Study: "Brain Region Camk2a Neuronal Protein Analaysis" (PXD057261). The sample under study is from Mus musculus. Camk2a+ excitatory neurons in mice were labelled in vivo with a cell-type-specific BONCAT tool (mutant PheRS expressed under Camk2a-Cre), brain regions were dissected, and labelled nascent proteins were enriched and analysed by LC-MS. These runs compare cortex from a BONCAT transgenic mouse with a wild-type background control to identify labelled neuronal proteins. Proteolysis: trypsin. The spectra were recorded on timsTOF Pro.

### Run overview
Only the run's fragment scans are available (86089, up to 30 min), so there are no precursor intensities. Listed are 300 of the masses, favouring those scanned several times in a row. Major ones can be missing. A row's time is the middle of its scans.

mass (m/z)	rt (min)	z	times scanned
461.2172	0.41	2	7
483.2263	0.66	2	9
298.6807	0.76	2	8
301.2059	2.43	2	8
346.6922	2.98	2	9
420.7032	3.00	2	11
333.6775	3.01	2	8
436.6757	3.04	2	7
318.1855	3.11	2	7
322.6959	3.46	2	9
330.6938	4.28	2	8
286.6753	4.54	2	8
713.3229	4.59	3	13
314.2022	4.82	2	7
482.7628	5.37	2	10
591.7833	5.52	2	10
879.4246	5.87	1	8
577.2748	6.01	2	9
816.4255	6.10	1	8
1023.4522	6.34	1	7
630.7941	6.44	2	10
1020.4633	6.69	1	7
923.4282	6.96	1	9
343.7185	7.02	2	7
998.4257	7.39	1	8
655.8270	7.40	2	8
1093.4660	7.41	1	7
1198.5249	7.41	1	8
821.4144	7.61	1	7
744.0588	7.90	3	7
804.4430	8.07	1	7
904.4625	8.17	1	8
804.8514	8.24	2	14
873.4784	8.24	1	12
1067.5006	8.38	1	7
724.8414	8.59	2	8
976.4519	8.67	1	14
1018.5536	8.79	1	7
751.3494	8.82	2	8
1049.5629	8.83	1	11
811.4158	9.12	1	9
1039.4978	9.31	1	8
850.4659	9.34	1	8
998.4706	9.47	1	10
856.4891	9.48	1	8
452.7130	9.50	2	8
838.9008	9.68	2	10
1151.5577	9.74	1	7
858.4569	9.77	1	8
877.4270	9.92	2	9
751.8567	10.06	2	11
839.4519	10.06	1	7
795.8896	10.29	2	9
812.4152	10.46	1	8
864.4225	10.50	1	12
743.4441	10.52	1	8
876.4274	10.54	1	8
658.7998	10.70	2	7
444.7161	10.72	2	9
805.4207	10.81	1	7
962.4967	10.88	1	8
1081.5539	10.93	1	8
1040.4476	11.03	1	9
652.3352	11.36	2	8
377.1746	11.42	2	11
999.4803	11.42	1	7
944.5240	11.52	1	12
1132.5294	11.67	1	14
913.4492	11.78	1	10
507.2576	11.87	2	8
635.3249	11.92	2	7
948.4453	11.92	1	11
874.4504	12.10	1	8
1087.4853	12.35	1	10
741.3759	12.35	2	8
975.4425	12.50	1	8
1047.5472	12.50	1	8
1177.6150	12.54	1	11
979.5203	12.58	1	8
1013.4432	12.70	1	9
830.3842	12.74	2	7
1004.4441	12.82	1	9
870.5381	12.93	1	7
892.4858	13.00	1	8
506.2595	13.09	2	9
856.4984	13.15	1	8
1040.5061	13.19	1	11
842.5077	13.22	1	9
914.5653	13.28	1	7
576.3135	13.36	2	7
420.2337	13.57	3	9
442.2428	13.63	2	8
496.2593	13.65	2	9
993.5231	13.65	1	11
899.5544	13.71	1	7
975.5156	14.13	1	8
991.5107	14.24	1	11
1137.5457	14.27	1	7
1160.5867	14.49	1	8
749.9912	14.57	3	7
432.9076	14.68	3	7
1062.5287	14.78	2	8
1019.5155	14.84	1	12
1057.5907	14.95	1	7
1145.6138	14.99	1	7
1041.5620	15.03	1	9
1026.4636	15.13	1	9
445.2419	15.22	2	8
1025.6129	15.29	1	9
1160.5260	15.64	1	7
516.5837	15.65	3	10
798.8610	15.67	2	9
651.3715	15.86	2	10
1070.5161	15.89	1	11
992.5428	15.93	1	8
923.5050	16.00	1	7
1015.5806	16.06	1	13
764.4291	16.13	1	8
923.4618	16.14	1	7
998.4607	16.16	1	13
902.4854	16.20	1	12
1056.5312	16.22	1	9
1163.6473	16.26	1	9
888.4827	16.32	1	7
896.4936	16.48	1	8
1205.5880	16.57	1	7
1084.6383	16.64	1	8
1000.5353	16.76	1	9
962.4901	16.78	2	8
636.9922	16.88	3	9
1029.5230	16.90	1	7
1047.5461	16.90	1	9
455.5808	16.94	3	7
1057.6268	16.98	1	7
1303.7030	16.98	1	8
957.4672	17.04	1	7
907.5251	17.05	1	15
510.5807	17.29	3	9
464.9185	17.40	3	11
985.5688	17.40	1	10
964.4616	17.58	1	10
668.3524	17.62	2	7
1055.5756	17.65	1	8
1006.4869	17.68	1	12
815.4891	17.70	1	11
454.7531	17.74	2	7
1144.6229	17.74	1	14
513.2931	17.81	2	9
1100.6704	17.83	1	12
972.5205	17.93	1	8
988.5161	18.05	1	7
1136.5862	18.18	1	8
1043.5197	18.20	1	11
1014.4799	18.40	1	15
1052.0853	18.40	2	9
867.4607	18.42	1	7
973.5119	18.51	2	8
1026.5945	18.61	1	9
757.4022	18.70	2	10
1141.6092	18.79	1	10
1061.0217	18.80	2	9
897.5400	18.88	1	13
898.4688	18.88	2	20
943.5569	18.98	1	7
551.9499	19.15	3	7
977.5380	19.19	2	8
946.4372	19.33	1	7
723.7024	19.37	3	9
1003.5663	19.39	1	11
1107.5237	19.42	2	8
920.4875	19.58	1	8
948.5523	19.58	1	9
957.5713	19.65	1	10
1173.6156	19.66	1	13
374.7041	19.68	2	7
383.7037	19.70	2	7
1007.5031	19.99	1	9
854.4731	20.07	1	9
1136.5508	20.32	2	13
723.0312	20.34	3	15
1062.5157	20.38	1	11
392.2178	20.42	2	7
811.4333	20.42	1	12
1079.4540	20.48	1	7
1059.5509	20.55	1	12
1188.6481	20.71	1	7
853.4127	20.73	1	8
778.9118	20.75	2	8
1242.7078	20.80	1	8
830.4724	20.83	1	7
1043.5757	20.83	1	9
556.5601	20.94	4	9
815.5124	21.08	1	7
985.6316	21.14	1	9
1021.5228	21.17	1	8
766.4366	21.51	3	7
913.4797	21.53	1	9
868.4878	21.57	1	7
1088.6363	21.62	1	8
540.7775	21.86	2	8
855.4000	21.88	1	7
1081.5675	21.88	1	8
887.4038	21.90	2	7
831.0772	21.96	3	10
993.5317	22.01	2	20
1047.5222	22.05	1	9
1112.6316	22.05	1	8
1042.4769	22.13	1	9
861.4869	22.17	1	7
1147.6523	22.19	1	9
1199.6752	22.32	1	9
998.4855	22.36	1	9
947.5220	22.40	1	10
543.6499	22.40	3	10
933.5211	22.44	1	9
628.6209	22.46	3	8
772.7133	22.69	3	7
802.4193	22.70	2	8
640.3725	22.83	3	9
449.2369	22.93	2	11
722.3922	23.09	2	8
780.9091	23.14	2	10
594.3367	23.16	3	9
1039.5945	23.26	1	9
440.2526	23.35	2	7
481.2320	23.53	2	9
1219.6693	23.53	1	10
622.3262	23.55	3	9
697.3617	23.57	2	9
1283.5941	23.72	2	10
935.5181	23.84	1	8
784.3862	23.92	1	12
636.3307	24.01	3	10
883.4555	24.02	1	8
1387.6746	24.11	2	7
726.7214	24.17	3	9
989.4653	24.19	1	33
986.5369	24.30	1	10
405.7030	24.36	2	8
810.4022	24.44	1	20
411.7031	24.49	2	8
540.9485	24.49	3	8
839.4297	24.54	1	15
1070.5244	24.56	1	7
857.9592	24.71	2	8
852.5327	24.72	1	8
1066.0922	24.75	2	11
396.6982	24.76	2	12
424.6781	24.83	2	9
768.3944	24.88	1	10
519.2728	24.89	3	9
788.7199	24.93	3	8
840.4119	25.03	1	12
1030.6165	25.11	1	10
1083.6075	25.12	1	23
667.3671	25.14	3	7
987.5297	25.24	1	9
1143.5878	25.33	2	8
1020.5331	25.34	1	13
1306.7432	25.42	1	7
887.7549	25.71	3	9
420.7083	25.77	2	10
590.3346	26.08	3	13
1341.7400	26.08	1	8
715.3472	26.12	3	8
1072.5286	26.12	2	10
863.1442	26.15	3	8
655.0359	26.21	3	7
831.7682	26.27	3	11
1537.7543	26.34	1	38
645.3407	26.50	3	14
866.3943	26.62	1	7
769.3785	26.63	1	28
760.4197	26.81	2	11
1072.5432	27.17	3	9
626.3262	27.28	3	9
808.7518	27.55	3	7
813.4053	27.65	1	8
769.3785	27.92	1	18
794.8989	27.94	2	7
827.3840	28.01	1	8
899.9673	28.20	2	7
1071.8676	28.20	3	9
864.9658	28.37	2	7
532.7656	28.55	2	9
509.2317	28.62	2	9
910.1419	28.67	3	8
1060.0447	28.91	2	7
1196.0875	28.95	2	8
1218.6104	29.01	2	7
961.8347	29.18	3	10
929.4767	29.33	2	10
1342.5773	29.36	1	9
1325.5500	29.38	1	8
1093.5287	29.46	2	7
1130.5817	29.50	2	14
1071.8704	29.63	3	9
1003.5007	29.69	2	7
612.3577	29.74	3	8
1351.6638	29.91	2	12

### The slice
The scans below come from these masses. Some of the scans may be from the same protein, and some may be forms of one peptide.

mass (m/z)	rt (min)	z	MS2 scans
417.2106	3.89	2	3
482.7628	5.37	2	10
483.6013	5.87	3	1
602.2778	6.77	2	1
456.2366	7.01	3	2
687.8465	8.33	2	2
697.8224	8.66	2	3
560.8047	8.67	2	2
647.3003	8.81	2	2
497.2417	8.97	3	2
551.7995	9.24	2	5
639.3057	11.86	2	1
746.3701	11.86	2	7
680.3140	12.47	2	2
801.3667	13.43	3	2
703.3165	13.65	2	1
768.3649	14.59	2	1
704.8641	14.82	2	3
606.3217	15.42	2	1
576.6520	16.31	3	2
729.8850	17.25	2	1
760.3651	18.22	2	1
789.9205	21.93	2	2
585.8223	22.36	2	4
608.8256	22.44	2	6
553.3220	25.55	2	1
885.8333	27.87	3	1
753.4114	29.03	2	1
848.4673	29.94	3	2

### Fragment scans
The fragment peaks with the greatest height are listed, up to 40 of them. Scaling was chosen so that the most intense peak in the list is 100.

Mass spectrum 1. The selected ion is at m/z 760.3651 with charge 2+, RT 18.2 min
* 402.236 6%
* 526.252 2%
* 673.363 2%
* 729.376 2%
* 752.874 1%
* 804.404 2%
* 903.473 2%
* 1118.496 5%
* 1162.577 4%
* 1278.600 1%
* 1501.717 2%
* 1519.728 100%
Putative peptide: (+27.99)-LTDC(+57.02)VVMRDPASK, speculative
Identified fragments: 402.236: y4+; 673.363: y6+; 804.404: y7+; 903.473: y8+; 1118.496: b9+; 1162.577: y10+; 1519.728: precursor+

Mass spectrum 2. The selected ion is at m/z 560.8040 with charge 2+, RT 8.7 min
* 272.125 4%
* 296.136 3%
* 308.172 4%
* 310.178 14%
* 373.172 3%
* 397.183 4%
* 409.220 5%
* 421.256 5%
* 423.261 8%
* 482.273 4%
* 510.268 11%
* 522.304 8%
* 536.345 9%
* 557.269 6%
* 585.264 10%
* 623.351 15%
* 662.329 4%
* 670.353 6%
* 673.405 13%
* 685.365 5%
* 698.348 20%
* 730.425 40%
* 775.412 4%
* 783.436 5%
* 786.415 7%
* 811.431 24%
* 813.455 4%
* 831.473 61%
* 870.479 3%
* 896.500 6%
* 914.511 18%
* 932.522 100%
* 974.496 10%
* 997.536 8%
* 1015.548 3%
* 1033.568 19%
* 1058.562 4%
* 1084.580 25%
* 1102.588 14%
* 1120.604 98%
Putative peptide: STTTGHLIYK, firm
Identified fragments: 272.125: b3-H2O+; 296.136: int. TGH; 308.172: int. GHL; 310.178: y2+; 373.172: b4-H2O+; 397.183: int. TTGH; 409.220: int. TGHL; 421.256: int. GHLI; 423.261: y3+; 536.345: y4+; 557.269: a6+; 585.264: b6+; 670.353: a7+; 673.405: y5+; 698.348: b7+; 730.425: y6+; 783.436: a8+; 811.431: b8+; 831.473: y7+; 914.511: y8-H2O+; 932.522: y8+; 974.496: b9+; 1033.568: y9+; 1120.604: precursor+

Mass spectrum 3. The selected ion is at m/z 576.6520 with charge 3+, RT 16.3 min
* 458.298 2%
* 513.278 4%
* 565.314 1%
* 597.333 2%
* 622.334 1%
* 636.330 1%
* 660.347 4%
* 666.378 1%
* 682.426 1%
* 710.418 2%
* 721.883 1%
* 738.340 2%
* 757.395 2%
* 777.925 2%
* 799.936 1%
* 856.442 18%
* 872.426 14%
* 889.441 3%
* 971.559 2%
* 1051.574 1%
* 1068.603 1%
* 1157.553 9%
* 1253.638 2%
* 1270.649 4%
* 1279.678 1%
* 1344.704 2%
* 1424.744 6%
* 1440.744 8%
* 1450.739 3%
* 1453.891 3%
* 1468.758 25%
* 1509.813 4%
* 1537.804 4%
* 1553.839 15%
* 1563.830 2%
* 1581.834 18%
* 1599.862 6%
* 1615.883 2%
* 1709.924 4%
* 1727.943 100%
Putative peptide: LRNEFPDERIPTLK, firm
Identified fragments: 458.298: y4+; 513.278: b4+; 660.347: b5+; 757.395: b6+; 872.426: b7+; 971.559: y8+; 1051.574: y9-NH3+; 1068.603: y9+; 1157.553: b9+; 1253.638: b10-NH3+; 1270.649: b10+; 1344.704: y11+; 1440.744: y12-H2O+; 1450.739: b12-H2O+; 1468.758: b12+; 1553.839: a13+; 1563.830: b13-H2O+; 1581.834: b13+; 1727.943: precursor+

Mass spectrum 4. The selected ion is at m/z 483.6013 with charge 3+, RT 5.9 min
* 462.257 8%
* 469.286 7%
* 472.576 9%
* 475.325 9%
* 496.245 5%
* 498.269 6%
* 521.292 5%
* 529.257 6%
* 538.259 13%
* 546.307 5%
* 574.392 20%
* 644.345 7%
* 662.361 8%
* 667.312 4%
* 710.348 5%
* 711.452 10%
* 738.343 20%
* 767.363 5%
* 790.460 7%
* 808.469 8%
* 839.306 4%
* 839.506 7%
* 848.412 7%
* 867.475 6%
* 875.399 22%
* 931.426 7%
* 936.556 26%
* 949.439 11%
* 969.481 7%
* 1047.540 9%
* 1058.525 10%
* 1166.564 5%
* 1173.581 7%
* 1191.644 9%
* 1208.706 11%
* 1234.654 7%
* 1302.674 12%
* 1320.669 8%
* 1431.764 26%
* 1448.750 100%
Putative peptide: (-18.01)-EESGKPGAHVTVKK, fair
Identified fragments: 475.325: y4+; 529.257: b11-H2O++; 538.259: b11++; 574.392: y5+; 667.312: b7+; 710.348: a8+; 711.452: y6+; 738.343: b8+; 839.506: y8+; 875.399: b9+; 936.556: y9+; 1208.706: y12+; 1302.674: b13+

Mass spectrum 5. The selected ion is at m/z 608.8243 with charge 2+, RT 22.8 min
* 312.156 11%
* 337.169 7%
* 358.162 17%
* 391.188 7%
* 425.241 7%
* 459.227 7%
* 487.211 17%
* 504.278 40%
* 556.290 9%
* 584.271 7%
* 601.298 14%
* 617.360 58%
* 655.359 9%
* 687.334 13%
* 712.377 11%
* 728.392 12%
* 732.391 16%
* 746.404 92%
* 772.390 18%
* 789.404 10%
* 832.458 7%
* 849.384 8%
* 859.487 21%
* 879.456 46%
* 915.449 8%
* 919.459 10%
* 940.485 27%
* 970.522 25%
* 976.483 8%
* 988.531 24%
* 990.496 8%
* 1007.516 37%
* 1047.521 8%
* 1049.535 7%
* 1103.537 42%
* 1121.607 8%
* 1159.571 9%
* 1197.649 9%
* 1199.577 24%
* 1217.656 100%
Putative peptide: IDT(+27.99)IEIITDR, fair; else (+27.99)-IDTIEIITDR, speculative
Too few site-determining ions to place the modification firmly.
Identified fragments for the first candidate: 358.162: b3+; 391.188: y3+; 504.278: y4+; 617.360: y5+; 728.392: y6-H2O+; 746.404: y6+; 859.487: y7+; 970.522: y8-H2O+; 988.531: y8+

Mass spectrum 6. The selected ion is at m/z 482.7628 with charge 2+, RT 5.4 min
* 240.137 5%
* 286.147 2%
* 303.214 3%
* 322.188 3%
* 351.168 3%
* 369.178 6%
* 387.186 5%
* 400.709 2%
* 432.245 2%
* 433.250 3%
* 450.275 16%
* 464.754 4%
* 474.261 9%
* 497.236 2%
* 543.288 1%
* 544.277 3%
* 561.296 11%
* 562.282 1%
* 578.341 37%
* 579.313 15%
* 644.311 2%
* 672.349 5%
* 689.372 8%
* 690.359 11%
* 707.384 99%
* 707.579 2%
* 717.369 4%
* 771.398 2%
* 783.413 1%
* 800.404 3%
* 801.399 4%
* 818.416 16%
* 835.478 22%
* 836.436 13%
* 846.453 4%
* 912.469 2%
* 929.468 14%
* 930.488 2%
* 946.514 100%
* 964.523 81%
Putative peptide: EKEQFRK, firm
Identified fragments: 240.137: b2-H2O+; 303.214: y2+; 369.178: b3-H2O+; 387.186: b3+; 400.709: b6-H2O++; 497.236: b4-H2O+; 578.341: y4+; 689.372: y5-H2O+; 690.359: y5-NH3+; 707.384: y5+; 800.404: b6-H2O+; 818.416: b6+; 835.478: y6+; 964.523: precursor+

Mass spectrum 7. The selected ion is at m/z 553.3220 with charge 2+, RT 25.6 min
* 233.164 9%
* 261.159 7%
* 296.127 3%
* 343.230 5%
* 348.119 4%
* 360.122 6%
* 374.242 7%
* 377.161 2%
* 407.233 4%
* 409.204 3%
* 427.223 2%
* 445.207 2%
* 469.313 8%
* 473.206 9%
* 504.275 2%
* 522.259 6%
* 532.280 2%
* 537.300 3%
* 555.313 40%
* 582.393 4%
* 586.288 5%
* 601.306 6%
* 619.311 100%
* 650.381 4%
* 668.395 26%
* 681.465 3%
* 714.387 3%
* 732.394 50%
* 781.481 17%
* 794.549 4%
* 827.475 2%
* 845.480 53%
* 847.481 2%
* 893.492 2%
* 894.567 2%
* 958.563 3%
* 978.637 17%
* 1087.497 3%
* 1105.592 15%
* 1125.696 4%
Putative peptide: FLLLNIMNK, fair
Identified fragments: 233.164: a2+; 261.159: b2+; 374.242: b3+; 469.313: b4-H2O+; 619.311: y5+; 732.394: y6+; 827.475: b7-H2O+; 845.480: b7+; 958.563: y8+

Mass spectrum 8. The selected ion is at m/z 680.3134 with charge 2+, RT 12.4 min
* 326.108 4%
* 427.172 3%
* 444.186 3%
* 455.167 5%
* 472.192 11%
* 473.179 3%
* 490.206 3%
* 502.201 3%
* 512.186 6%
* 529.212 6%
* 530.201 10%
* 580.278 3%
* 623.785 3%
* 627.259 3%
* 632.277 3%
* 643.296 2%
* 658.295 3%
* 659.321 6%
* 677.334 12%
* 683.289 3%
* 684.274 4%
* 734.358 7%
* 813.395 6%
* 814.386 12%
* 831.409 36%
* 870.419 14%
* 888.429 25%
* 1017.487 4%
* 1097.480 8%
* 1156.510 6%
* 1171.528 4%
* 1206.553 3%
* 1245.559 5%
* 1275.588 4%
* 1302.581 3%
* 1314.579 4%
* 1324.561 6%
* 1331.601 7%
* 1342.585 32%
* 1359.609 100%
Putative peptide: no reliable match

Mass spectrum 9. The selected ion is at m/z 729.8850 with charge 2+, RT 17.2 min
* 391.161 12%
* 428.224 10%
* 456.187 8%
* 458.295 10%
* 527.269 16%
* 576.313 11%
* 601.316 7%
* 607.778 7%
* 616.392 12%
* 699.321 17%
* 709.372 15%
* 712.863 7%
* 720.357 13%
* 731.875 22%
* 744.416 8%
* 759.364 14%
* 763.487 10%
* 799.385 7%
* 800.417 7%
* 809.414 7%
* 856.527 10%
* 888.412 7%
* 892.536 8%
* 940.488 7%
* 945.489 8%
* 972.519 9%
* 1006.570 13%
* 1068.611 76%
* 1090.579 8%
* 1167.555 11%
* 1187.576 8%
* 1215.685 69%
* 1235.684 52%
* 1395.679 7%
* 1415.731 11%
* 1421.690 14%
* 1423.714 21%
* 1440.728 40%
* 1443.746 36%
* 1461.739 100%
Against scan 3, this peptide measures about 269.18 Da lighter. The peaks in common include that scan's y4+ and y9+. Moved by the same mass: that scan's b5+ to 391.161 (b3+ here).
Putative peptide: NEFPDERIPTLK, good
Identified fragments: 391.161: b3+; 458.295: y4+; 856.527: y7+; 1068.611: y9+; 1215.685: y10+

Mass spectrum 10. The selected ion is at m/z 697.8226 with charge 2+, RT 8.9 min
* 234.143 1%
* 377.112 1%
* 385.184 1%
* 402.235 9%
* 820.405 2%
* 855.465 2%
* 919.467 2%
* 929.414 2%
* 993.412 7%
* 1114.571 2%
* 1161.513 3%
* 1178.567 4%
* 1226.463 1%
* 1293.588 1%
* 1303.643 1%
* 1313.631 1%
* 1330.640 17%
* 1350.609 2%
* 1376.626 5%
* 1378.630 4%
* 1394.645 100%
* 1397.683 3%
Putative peptide: TDC(+57.02)VVM(+15.99)RDPASK, firm
Identified fragments: 234.143: y2+; 377.112: b3+; 402.235: y4+; 820.405: y7+; 855.465: y8-CH4SO+; 919.467: y8+; 929.414: b8-CH4SO+; 993.412: b8+; 1114.571: y10-CH4SO+; 1161.513: b10+; 1178.567: y10+; 1293.588: y11+; 1394.645: precursor+

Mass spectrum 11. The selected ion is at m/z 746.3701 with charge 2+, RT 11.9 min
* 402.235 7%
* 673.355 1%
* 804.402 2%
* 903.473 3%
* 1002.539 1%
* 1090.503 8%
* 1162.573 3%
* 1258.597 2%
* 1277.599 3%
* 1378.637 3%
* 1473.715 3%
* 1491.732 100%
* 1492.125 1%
Against scan 10, this peptide measures about 97.10 Da heavier. Shared peaks include scan 10's y4+. Shifted by that mass: scan 10's b8+ to 1090.503 (b9+ here), b10+ to 1258.597 (b11+ here).
Putative peptide: LTDC(+57.02)VVMRDPASK, firm
Identified fragments: 402.235: y4+; 804.402: y7+; 903.473: y8+; 1002.539: y9+; 1090.503: b9+; 1162.573: y10+; 1258.597: b11+; 1277.599: y11+; 1378.637: y12+; 1491.732: precursor+

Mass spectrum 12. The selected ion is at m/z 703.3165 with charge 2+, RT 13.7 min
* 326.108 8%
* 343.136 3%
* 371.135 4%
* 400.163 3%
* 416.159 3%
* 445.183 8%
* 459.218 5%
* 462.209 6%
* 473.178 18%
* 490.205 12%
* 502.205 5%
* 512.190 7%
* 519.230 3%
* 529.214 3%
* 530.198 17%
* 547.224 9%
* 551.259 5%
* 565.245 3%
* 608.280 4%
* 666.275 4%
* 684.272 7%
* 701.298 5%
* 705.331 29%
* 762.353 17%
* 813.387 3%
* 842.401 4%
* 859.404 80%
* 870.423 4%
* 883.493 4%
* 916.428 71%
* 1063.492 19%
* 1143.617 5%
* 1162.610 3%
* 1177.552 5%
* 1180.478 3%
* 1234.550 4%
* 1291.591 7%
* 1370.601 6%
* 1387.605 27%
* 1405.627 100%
Putative peptide: GGGGNFGPGPGS(+27.99)NFR, good
Identified fragments: 326.108: b5-NH3+; 343.136: b5+; 462.209: a6+; 473.178: b6-NH3+; 490.205: b6+; 519.230: a7+; 529.214: b7-H2O+; 530.198: b7-NH3+; 547.224: b7+; 551.259: y4+; 608.280: y5+; 684.272: b9-NH3+; 701.298: b9+; 705.331: y6+; 762.353: y7+; 859.404: y8+; 916.428: y9+; 1063.492: y10+; 1177.552: y11+; 1234.550: y12+; 1291.591: y13+; 1405.627: precursor+

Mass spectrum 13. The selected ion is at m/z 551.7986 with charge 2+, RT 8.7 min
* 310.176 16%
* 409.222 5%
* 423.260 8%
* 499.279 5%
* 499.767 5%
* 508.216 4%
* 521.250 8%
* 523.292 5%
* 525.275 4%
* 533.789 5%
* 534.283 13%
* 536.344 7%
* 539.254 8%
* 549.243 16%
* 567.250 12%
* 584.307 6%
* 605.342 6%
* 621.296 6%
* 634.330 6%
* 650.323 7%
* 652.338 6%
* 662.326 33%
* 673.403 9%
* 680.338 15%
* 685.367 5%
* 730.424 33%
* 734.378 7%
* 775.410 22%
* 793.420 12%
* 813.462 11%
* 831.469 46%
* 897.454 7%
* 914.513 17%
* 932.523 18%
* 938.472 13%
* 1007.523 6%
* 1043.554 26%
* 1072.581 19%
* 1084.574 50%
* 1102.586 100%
Putative peptide: ST(-18.01)TTGHLIYK, tentative; else S(-18.01)TTTGHLIYK, speculative; else STT(-18.01)TGHLIYK, speculative
Too few site-determining ions to place the modification firmly.
Identified fragments for the first candidate: 310.176: y2+; 409.222: int. TGHL; 423.260: y3+; 499.279: y9-H2O++; 499.767: y9-NH3++; 536.344: y4+; 539.254: a6+; 549.243: b6-H2O+; 567.250: b6+; 652.338: a7+; 662.326: b7-H2O+; 673.403: y5+; 680.338: b7+; 730.424: y6+; 775.410: b8-H2O+; 793.420: b8+; 813.462: y7-H2O+; 831.469: y7+; 914.513: y8-H2O+; 932.523: y8+; 938.472: b9-H2O+; 1102.586: precursor+

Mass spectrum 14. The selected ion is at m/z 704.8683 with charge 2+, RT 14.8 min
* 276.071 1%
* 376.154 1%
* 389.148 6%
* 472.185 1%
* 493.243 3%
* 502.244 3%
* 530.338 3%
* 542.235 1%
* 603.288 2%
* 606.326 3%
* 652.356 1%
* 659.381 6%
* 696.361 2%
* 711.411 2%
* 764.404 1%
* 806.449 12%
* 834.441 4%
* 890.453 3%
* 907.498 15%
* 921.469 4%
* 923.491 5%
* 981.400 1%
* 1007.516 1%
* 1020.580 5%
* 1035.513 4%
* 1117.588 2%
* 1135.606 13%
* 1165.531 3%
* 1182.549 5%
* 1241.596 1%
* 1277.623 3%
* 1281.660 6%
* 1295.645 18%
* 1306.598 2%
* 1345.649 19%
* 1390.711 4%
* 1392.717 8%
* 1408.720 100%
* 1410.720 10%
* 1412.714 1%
Putative peptide: LC(+57.02)DLTFEQVRK, firm
Identified fragments: 389.148: b3+; 530.338: y4+; 659.381: y5+; 806.449: y6+; 907.498: y7+; 1020.580: y8+; 1117.588: y9-H2O+; 1135.606: y9+; 1277.623: y10-H2O+; 1295.645: y10+; 1408.720: precursor+

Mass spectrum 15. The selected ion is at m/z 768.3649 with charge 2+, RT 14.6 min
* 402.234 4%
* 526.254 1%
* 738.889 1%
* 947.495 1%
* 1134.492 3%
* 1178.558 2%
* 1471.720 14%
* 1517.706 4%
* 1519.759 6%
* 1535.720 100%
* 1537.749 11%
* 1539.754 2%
Putative peptide: (+27.99)-LTDC(+57.02)VVM(+15.99)RDPASK, speculative
Identified fragments: 402.234: y4+; 1134.492: b9+; 1178.558: y10+; 1535.720: precursor+

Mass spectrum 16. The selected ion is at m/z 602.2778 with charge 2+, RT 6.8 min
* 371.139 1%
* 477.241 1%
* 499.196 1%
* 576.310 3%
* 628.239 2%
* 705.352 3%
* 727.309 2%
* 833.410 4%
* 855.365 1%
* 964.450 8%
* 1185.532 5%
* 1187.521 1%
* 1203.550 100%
Putative peptide: QE(-18.01)MQEVQSSR, good
Identified fragments: 371.139: b3+; 477.241: y4+; 499.196: b4+; 576.310: y5+; 628.239: b5+; 705.352: y6+; 727.309: b6+; 833.410: y7+; 855.365: b7+; 964.450: y8+

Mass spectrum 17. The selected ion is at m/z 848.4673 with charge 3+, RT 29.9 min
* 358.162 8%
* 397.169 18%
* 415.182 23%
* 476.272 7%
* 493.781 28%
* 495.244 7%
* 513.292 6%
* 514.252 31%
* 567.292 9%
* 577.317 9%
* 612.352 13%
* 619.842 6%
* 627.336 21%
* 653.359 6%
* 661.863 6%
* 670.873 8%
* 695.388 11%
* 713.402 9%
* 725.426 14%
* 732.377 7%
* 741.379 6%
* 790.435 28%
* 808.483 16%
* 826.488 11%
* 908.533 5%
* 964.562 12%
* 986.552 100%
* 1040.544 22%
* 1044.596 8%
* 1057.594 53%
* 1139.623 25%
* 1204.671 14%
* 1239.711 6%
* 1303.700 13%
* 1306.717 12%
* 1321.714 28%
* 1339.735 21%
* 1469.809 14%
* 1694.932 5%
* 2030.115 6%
Putative peptide: (+27.99)-VETGVLKPGMVVTFAPVNVTTEVK, good
Identified fragments: 358.162: b3+; 397.169: b4-H2O+; 415.182: b4+; 476.272: y4+; 493.781: y9++; 514.252: b5+; 577.317: y5+; 619.842: b12++; 627.336: b6+; 653.359: y12++; 661.863: b13-NH3++; 790.435: y7+; 986.552: y9+; 1040.544: b10+; 1057.594: y10+; 1139.623: b11+; 1204.671: y11+; 1321.714: b13-H2O+; 1339.735: b13+; 2030.115: y19+

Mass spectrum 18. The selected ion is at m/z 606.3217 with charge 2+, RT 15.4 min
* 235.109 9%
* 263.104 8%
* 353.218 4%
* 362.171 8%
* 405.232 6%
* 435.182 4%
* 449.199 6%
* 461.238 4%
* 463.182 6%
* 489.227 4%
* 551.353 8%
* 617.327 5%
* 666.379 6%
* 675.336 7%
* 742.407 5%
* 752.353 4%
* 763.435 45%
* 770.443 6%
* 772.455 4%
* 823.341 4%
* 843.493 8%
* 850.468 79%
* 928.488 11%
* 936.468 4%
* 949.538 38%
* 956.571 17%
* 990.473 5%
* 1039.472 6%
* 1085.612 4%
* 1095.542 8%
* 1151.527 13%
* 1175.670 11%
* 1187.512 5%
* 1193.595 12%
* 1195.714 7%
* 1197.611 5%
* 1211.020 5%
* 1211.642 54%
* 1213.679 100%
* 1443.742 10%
Putative peptide: DFVSPDYLKK, firm
Identified fragments: 235.109: a2+; 263.104: b2+; 362.171: b3+; 449.199: b4+; 463.182: int. SPDY; 551.353: y4+; 617.327: int. PDYLK; 666.379: y5+; 763.435: y6+; 850.468: y7+; 949.538: y8+

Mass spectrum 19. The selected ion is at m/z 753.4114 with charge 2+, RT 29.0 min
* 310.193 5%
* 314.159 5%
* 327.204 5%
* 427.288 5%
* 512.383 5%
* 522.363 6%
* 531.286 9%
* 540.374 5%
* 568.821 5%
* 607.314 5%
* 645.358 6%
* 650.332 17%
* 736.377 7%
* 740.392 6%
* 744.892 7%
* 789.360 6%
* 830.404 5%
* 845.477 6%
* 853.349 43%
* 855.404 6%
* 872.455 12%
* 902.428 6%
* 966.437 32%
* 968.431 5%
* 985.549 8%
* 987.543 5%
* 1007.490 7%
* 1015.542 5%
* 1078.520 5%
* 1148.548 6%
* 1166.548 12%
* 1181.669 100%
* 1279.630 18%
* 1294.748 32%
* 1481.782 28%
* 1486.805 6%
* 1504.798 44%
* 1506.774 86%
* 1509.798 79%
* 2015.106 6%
Putative peptide: LLLSILGM(+15.99)NSWDK, good
Identified fragments: 427.288: b4+; 512.383: a5+; 522.363: b5-H2O+; 540.374: b5+; 744.892: precursor-NH3++; 853.349: y7+; 902.428: y8-CH4SO+; 966.437: y8+; 1148.548: y10-H2O+; 1166.548: y10+; 1279.630: y11+

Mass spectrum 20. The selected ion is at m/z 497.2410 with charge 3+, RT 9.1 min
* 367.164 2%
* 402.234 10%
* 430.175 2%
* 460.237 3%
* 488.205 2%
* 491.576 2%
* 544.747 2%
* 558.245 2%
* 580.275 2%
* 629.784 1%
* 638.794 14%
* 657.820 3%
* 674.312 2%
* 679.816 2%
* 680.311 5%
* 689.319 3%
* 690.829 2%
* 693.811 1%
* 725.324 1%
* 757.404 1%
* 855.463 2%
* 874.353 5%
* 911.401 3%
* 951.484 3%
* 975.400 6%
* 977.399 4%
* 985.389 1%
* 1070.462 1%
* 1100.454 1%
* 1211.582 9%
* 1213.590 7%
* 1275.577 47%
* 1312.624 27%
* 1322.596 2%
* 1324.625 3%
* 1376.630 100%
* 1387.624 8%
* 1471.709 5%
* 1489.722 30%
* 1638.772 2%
Putative peptide: no confident match

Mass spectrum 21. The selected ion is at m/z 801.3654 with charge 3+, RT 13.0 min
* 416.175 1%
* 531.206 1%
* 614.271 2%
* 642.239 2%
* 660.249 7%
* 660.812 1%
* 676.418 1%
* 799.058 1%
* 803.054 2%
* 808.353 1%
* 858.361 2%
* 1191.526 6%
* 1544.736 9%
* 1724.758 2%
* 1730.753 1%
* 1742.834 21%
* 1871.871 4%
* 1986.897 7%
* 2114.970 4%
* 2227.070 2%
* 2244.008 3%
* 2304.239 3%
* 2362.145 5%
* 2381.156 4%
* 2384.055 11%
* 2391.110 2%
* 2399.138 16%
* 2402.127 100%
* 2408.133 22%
Putative peptide: ASEQDEPTPQKPQSAFYYC(+57.02)R, good
Identified fragments: 416.175: b4+; 531.206: b5+; 642.239: b6-H2O+; 660.249: b6+; 808.353: y5+; 858.361: b8+; 1191.526: y9+; 1544.736: y12+; 1742.834: y14+; 1871.871: y15+; 1986.897: y16+; 2114.970: y17+; 2244.008: y18+

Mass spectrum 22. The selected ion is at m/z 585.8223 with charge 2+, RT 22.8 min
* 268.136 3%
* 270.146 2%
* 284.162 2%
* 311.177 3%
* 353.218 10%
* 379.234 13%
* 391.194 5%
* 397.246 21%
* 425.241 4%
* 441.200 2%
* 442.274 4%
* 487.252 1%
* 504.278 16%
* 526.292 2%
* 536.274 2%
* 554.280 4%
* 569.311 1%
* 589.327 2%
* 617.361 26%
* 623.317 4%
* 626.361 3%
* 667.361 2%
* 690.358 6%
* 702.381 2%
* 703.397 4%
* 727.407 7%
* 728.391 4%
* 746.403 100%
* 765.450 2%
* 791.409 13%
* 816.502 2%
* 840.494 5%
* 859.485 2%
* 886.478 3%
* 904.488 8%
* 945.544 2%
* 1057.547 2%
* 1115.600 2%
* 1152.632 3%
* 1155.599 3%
Putative peptide: ID(-18.01)TIEIITDR, tentative; else IDT(-18.01)IEIITDR, tentative
Too few site-determining ions to place the modification firmly.
Identified fragments for the first candidate: 284.162: a3+; 391.194: y3+; 397.246: a4+; 425.241: b4+; 441.200: int. D(-18.01)TIE; 487.252: y4-NH3+; 504.278: y4+; 536.274: b5-H2O+; 554.280: b5+; 617.361: y5+; 667.361: b6+; 728.391: y6-H2O+; 746.403: y6+; 859.485: y7+; 1057.547: y9+

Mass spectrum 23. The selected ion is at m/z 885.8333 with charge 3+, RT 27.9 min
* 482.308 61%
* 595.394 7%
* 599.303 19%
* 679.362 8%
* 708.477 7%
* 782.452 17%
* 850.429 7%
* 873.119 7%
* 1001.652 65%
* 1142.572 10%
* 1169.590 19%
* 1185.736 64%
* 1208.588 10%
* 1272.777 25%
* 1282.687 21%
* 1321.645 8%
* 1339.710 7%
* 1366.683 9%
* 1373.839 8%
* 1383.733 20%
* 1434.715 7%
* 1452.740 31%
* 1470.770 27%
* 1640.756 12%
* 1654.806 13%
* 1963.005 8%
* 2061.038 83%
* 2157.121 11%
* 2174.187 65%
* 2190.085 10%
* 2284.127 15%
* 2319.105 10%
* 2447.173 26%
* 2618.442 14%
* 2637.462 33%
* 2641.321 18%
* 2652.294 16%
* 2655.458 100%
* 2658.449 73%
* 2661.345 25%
Putative peptide: IRDNLGISADNLTSPSPPVLIPPLR, good
Identified fragments: 482.308: y4+; 595.394: y5+; 708.477: y6+; 782.452: b7+; 1001.652: y9+; 1169.590: b11+; 1185.736: y11+; 1272.777: y12+; 1282.687: b12+; 1366.683: b13-NH3+; 1373.839: y13+; 1383.733: b13+; 1452.740: b14-H2O+; 1470.770: b14+; 2157.121: b21-NH3+; 2174.187: b21+

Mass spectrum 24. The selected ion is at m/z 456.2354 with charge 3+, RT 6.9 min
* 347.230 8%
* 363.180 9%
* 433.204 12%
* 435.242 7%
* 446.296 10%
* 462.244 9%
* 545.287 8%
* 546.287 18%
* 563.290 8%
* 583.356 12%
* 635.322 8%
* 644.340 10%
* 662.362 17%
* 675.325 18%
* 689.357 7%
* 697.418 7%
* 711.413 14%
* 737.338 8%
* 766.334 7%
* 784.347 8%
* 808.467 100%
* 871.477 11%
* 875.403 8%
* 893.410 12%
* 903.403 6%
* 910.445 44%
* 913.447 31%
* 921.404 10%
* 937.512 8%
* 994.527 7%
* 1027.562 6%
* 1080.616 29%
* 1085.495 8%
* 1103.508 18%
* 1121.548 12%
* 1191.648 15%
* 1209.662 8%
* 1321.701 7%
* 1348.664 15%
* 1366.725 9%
Putative peptide: (+27.99)-EESGKPGAHVTVK, good
Identified fragments: 347.230: y3+; 363.180: int. PGAH; 446.296: y4+; 462.244: int. PGAHV; 563.290: int. PGAHVT; 583.356: y5+; 711.413: y7+; 766.334: b8-H2O+; 784.347: b8+; 808.467: y8+; 893.410: a9+; 903.403: b9-H2O+; 921.404: b9+; 1080.616: y11+; 1103.508: b11-H2O+; 1191.648: y12-H2O+; 1209.662: y12+

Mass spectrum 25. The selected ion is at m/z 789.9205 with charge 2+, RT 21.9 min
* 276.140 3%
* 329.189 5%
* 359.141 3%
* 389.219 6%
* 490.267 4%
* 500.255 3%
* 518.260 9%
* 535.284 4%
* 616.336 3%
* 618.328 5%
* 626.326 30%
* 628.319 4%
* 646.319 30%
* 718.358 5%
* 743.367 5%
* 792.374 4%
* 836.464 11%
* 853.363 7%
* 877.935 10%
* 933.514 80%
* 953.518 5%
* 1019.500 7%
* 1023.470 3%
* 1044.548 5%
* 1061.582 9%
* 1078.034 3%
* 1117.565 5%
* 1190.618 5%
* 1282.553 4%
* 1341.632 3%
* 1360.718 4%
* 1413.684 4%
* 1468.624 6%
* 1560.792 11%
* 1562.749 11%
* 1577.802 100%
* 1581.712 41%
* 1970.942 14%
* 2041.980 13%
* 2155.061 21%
Putative peptide: AFGLEQPPLPEAPGR, firm
Identified fragments: 329.189: y3+; 389.219: b4+; 490.267: a5+; 500.255: b5-H2O+; 518.260: b5+; 618.328: a6+; 626.326: y6+; 646.319: b6+; 743.367: b7+; 836.464: y8+; 933.514: y9+; 953.518: b9+; 1044.548: y10-NH3+; 1061.582: y10+; 1190.618: y11+; 1360.718: y13+

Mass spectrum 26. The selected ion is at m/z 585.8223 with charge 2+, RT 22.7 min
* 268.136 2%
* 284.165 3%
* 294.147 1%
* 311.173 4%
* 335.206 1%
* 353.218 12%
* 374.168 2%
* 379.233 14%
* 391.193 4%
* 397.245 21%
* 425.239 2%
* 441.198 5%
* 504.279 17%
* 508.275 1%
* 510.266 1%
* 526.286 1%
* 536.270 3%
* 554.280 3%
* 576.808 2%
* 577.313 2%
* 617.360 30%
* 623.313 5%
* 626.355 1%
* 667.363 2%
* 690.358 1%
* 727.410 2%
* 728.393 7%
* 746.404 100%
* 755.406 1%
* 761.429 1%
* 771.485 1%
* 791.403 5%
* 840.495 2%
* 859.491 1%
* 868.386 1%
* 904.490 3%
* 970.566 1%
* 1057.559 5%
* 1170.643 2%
Putative peptide: ID(-18.01)TIEIITDR, tentative; else IDT(-18.01)IEIITDR, tentative
Too few site-determining ions to place the modification firmly.
Identified fragments for the first candidate: 284.165: a3+; 294.147: b3-H2O+; 374.168: y3-NH3+; 391.193: y3+; 397.245: a4+; 425.239: b4+; 441.198: int. D(-18.01)TIE; 504.279: y4+; 526.286: a5+; 536.270: b5-H2O+; 554.280: b5+; 576.808: precursor-H2O++; 577.313: precursor-NH3++; 617.360: y5+; 667.363: b6+; 728.393: y6-H2O+; 746.404: y6+; 859.491: y7+; 1057.559: y9+; 1170.643: precursor+

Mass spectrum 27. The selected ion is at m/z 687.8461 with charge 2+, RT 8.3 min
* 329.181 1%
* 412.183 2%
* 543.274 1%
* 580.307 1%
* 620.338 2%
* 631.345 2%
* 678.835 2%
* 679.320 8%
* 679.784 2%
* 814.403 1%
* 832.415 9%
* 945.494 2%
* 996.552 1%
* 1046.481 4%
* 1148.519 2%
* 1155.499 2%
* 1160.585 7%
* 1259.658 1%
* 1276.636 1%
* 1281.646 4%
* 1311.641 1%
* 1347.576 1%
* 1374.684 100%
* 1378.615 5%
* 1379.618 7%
Putative peptide: DVSQLPDRETSK, good
Identified fragments: 329.181: int. SQL; 412.183: b4-H2O+; 543.274: b5+; 620.338: y5+; 678.835: precursor-H2O++; 679.320: precursor-NH3++; 814.403: y7-H2O+; 832.415: y7+; 945.494: y8+; 1160.585: y10+; 1259.658: y11+; 1374.684: precursor+

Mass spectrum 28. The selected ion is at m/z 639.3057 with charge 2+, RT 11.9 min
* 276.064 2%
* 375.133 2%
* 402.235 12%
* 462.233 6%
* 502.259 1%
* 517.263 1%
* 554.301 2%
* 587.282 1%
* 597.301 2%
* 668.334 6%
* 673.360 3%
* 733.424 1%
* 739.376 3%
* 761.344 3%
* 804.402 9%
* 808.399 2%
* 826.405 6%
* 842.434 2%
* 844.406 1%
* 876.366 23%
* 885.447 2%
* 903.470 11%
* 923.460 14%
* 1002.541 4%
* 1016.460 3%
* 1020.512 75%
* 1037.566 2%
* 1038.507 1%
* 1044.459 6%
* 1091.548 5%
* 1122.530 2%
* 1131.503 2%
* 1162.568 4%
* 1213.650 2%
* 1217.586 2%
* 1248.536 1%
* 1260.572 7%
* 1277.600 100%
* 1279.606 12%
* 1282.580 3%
Against scan 11, this peptide measures about 214.13 Da lighter. Shared peaks include scan 11's y4+, y7+, y8+, y9+ and y10+. Shifted by that mass: that scan's b9+ to 876.366 (b7+ here), b11+ to 1044.459 (b9+ here).
Putative peptide: DC(+57.02)VVMRDPASK, firm
Identified fragments: 276.064: b2+; 375.133: b3+; 402.235: y4+; 517.263: y5+; 673.360: y6+; 761.344: b6+; 804.402: y7+; 876.366: b7+; 903.470: y8+; 1002.541: y9+; 1016.460: a9+; 1044.459: b9+; 1131.503: b10+; 1162.568: y10+; 1277.600: precursor+

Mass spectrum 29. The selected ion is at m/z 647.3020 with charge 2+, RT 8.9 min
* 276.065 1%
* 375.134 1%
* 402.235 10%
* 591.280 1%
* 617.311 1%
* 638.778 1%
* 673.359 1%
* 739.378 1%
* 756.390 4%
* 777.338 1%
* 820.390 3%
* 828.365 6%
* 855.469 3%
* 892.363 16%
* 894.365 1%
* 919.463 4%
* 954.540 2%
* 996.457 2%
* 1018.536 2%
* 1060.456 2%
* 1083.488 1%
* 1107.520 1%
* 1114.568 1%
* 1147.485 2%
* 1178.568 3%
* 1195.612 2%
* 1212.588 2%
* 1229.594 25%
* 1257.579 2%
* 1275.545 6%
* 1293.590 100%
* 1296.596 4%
Compared with scan 28, this peptide measures about 15.99 Da heavier. Shared peaks include scan 28's b2+, b3+, y4+ and y6+. Shifted by that mass: scan 28's b6+ to 777.338, b7+ to 892.363, b9+ to 1060.456, b10+ to 1147.485, y7+ to 820.390.
Putative peptide: DC(+57.02)VVM(+15.99)RDPASK, firm
Identified fragments: 276.065: b2+; 375.134: b3+; 402.235: y4+; 673.359: y6+; 777.338: b6+; 820.390: y7+; 828.365: b7-CH4SO+; 855.469: y8-CH4SO+; 892.363: b7+; 919.463: y8+; 954.540: y9-CH4SO+; 996.457: b9-CH4SO+; 1018.536: y9+; 1060.456: b9+; 1083.488: b10-CH4SO+; 1114.568: y10-CH4SO+; 1147.485: b10+; 1178.568: y10+; 1293.590: precursor+

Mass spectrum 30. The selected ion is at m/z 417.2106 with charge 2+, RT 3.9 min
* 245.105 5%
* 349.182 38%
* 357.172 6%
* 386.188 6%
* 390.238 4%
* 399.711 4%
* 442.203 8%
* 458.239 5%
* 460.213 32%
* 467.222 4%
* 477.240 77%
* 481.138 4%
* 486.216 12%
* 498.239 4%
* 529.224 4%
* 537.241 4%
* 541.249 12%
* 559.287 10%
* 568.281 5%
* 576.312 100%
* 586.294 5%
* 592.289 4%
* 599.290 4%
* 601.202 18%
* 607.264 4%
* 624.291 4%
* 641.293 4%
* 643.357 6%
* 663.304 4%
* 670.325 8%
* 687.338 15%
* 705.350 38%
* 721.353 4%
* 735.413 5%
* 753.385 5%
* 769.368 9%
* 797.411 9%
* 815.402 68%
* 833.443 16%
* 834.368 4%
Relative to scan 16, this peptide measures about 370.13 Da lighter. The peaks in common include that scan's y4+, y5+ and y6+. Shifted by that mass: that scan's b6+ to 357.172 (b3+ here).
Putative peptide: QEVQSSR, firm
Identified fragments: 349.182: y3+; 357.172: b3+; 460.213: y4-NH3+; 467.222: b4-H2O+; 477.240: y4+; 559.287: y5-NH3+; 576.312: y5+; 641.293: b6-H2O+; 687.338: y6-H2O+; 705.350: y6+

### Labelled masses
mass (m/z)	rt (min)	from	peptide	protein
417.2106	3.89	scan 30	QEVQSSR	Hnrnpa2b1
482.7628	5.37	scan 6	EKEQFRK	Hnrnpa2b1
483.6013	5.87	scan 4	(-18.01)-EESGKPGAHVTVKK (uncertain)	Hnrnpa2b1, if the peptide is right
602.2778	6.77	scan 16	QE(-18.01)MQEVQSSR	Hnrnpa2b1
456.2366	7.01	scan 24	(+27.99)-EESGKPGAHVTVK	Hnrnpa2b1
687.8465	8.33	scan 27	DVSQLPDRETSK	Exph5
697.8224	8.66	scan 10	TDC(+57.02)VVM(+15.99)RDPASK	Hnrnpa2b1
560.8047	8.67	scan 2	STTTGHLIYK	Eef1a1 (or a close relative)
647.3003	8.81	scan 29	DC(+57.02)VVM(+15.99)RDPASK	Hnrnpa2b1
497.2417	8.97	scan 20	unknown	-
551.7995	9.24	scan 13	ST(-18.01)TTGHLIYK (site uncertain)	Eef1a1 (or a close relative)
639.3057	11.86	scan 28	DC(+57.02)VVMRDPASK	Hnrnpa2b1
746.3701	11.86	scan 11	LTDC(+57.02)VVMRDPASK	Hnrnpa2b1
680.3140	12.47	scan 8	unknown	-
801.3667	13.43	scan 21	ASEQDEPTPQKPQSAFYYC(+57.02)R	Ralgapa1
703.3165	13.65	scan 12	GGGGNFGPGPGS(+27.99)NFR	Hnrnpa2b1
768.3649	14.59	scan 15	(+27.99)-LTDC(+57.02)VVM(+15.99)RDPASK (only a guess)	Hnrnpa2b1, if the peptide is right
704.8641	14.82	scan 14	LC(+57.02)DLTFEQVRK	Gde1
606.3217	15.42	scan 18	DFVSPDYLKK	Gde1
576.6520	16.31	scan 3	LRNEFPDERIPTLK	Gde1
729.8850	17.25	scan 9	NEFPDERIPTLK	Gde1
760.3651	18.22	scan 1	(+27.99)-LTDC(+57.02)VVMRDPASK (only a guess)	Hnrnpa2b1, if the peptide is right
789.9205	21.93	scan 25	AFGLEQPPLPEAPGR	Nsmf
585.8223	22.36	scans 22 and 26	ID(-18.01)TIEIITDR (site uncertain)	Hnrnpa2b1
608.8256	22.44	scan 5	IDT(+27.99)IEIITDR (site uncertain)	Hnrnpa2b1
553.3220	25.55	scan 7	FLLLNIMNK (uncertain)	-
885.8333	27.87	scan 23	IRDNLGISADNLTSPSPPVLIPPLR	Ralgapa1
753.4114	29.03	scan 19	LLLSILGM(+15.99)NSWDK	Ralgapa1
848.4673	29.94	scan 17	(+27.99)-VETGVLKPGMVVTFAPVNVTTEVK	Eef1a1

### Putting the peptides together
- Scans 2, 13 and 17: 2 peptides of Elongation factor 1-alpha 1 (Eef1a1, P10126). These scans cover residues 21-30 and 267-290 of its 462 residues. 1 of the peptides could also come from a close relative.
- Scans 3, 9, 14 and 18: 4 peptides of Glycerophosphodiester phosphodiesterase 1 (Gde1, Q9JL56). These scans cover residues 126-136, 145-158 and 279-288 of its 331 residues.
- Scans 5, 6, 10, 11, 12, 16, 22, 24, 26, 28, 29 and 30: 9 peptides of Heterogeneous nuclear ribonucleoproteins A2/B1 (Hnrnpa2b1, O88569). These scans cover residues 16-22, 47-59, 100-112, 138-147, 191-200 and 214-228 of its 353 residues. Scans 1, 4 and 15 may belong here too.
- Scans 19, 21 and 23: 3 peptides of Ral GTPase-activating protein subunit alpha-1 (Ralgapa1, Q6GYP7). These scans cover residues 1100-1124 and 1746-1778 of its 2035 residues.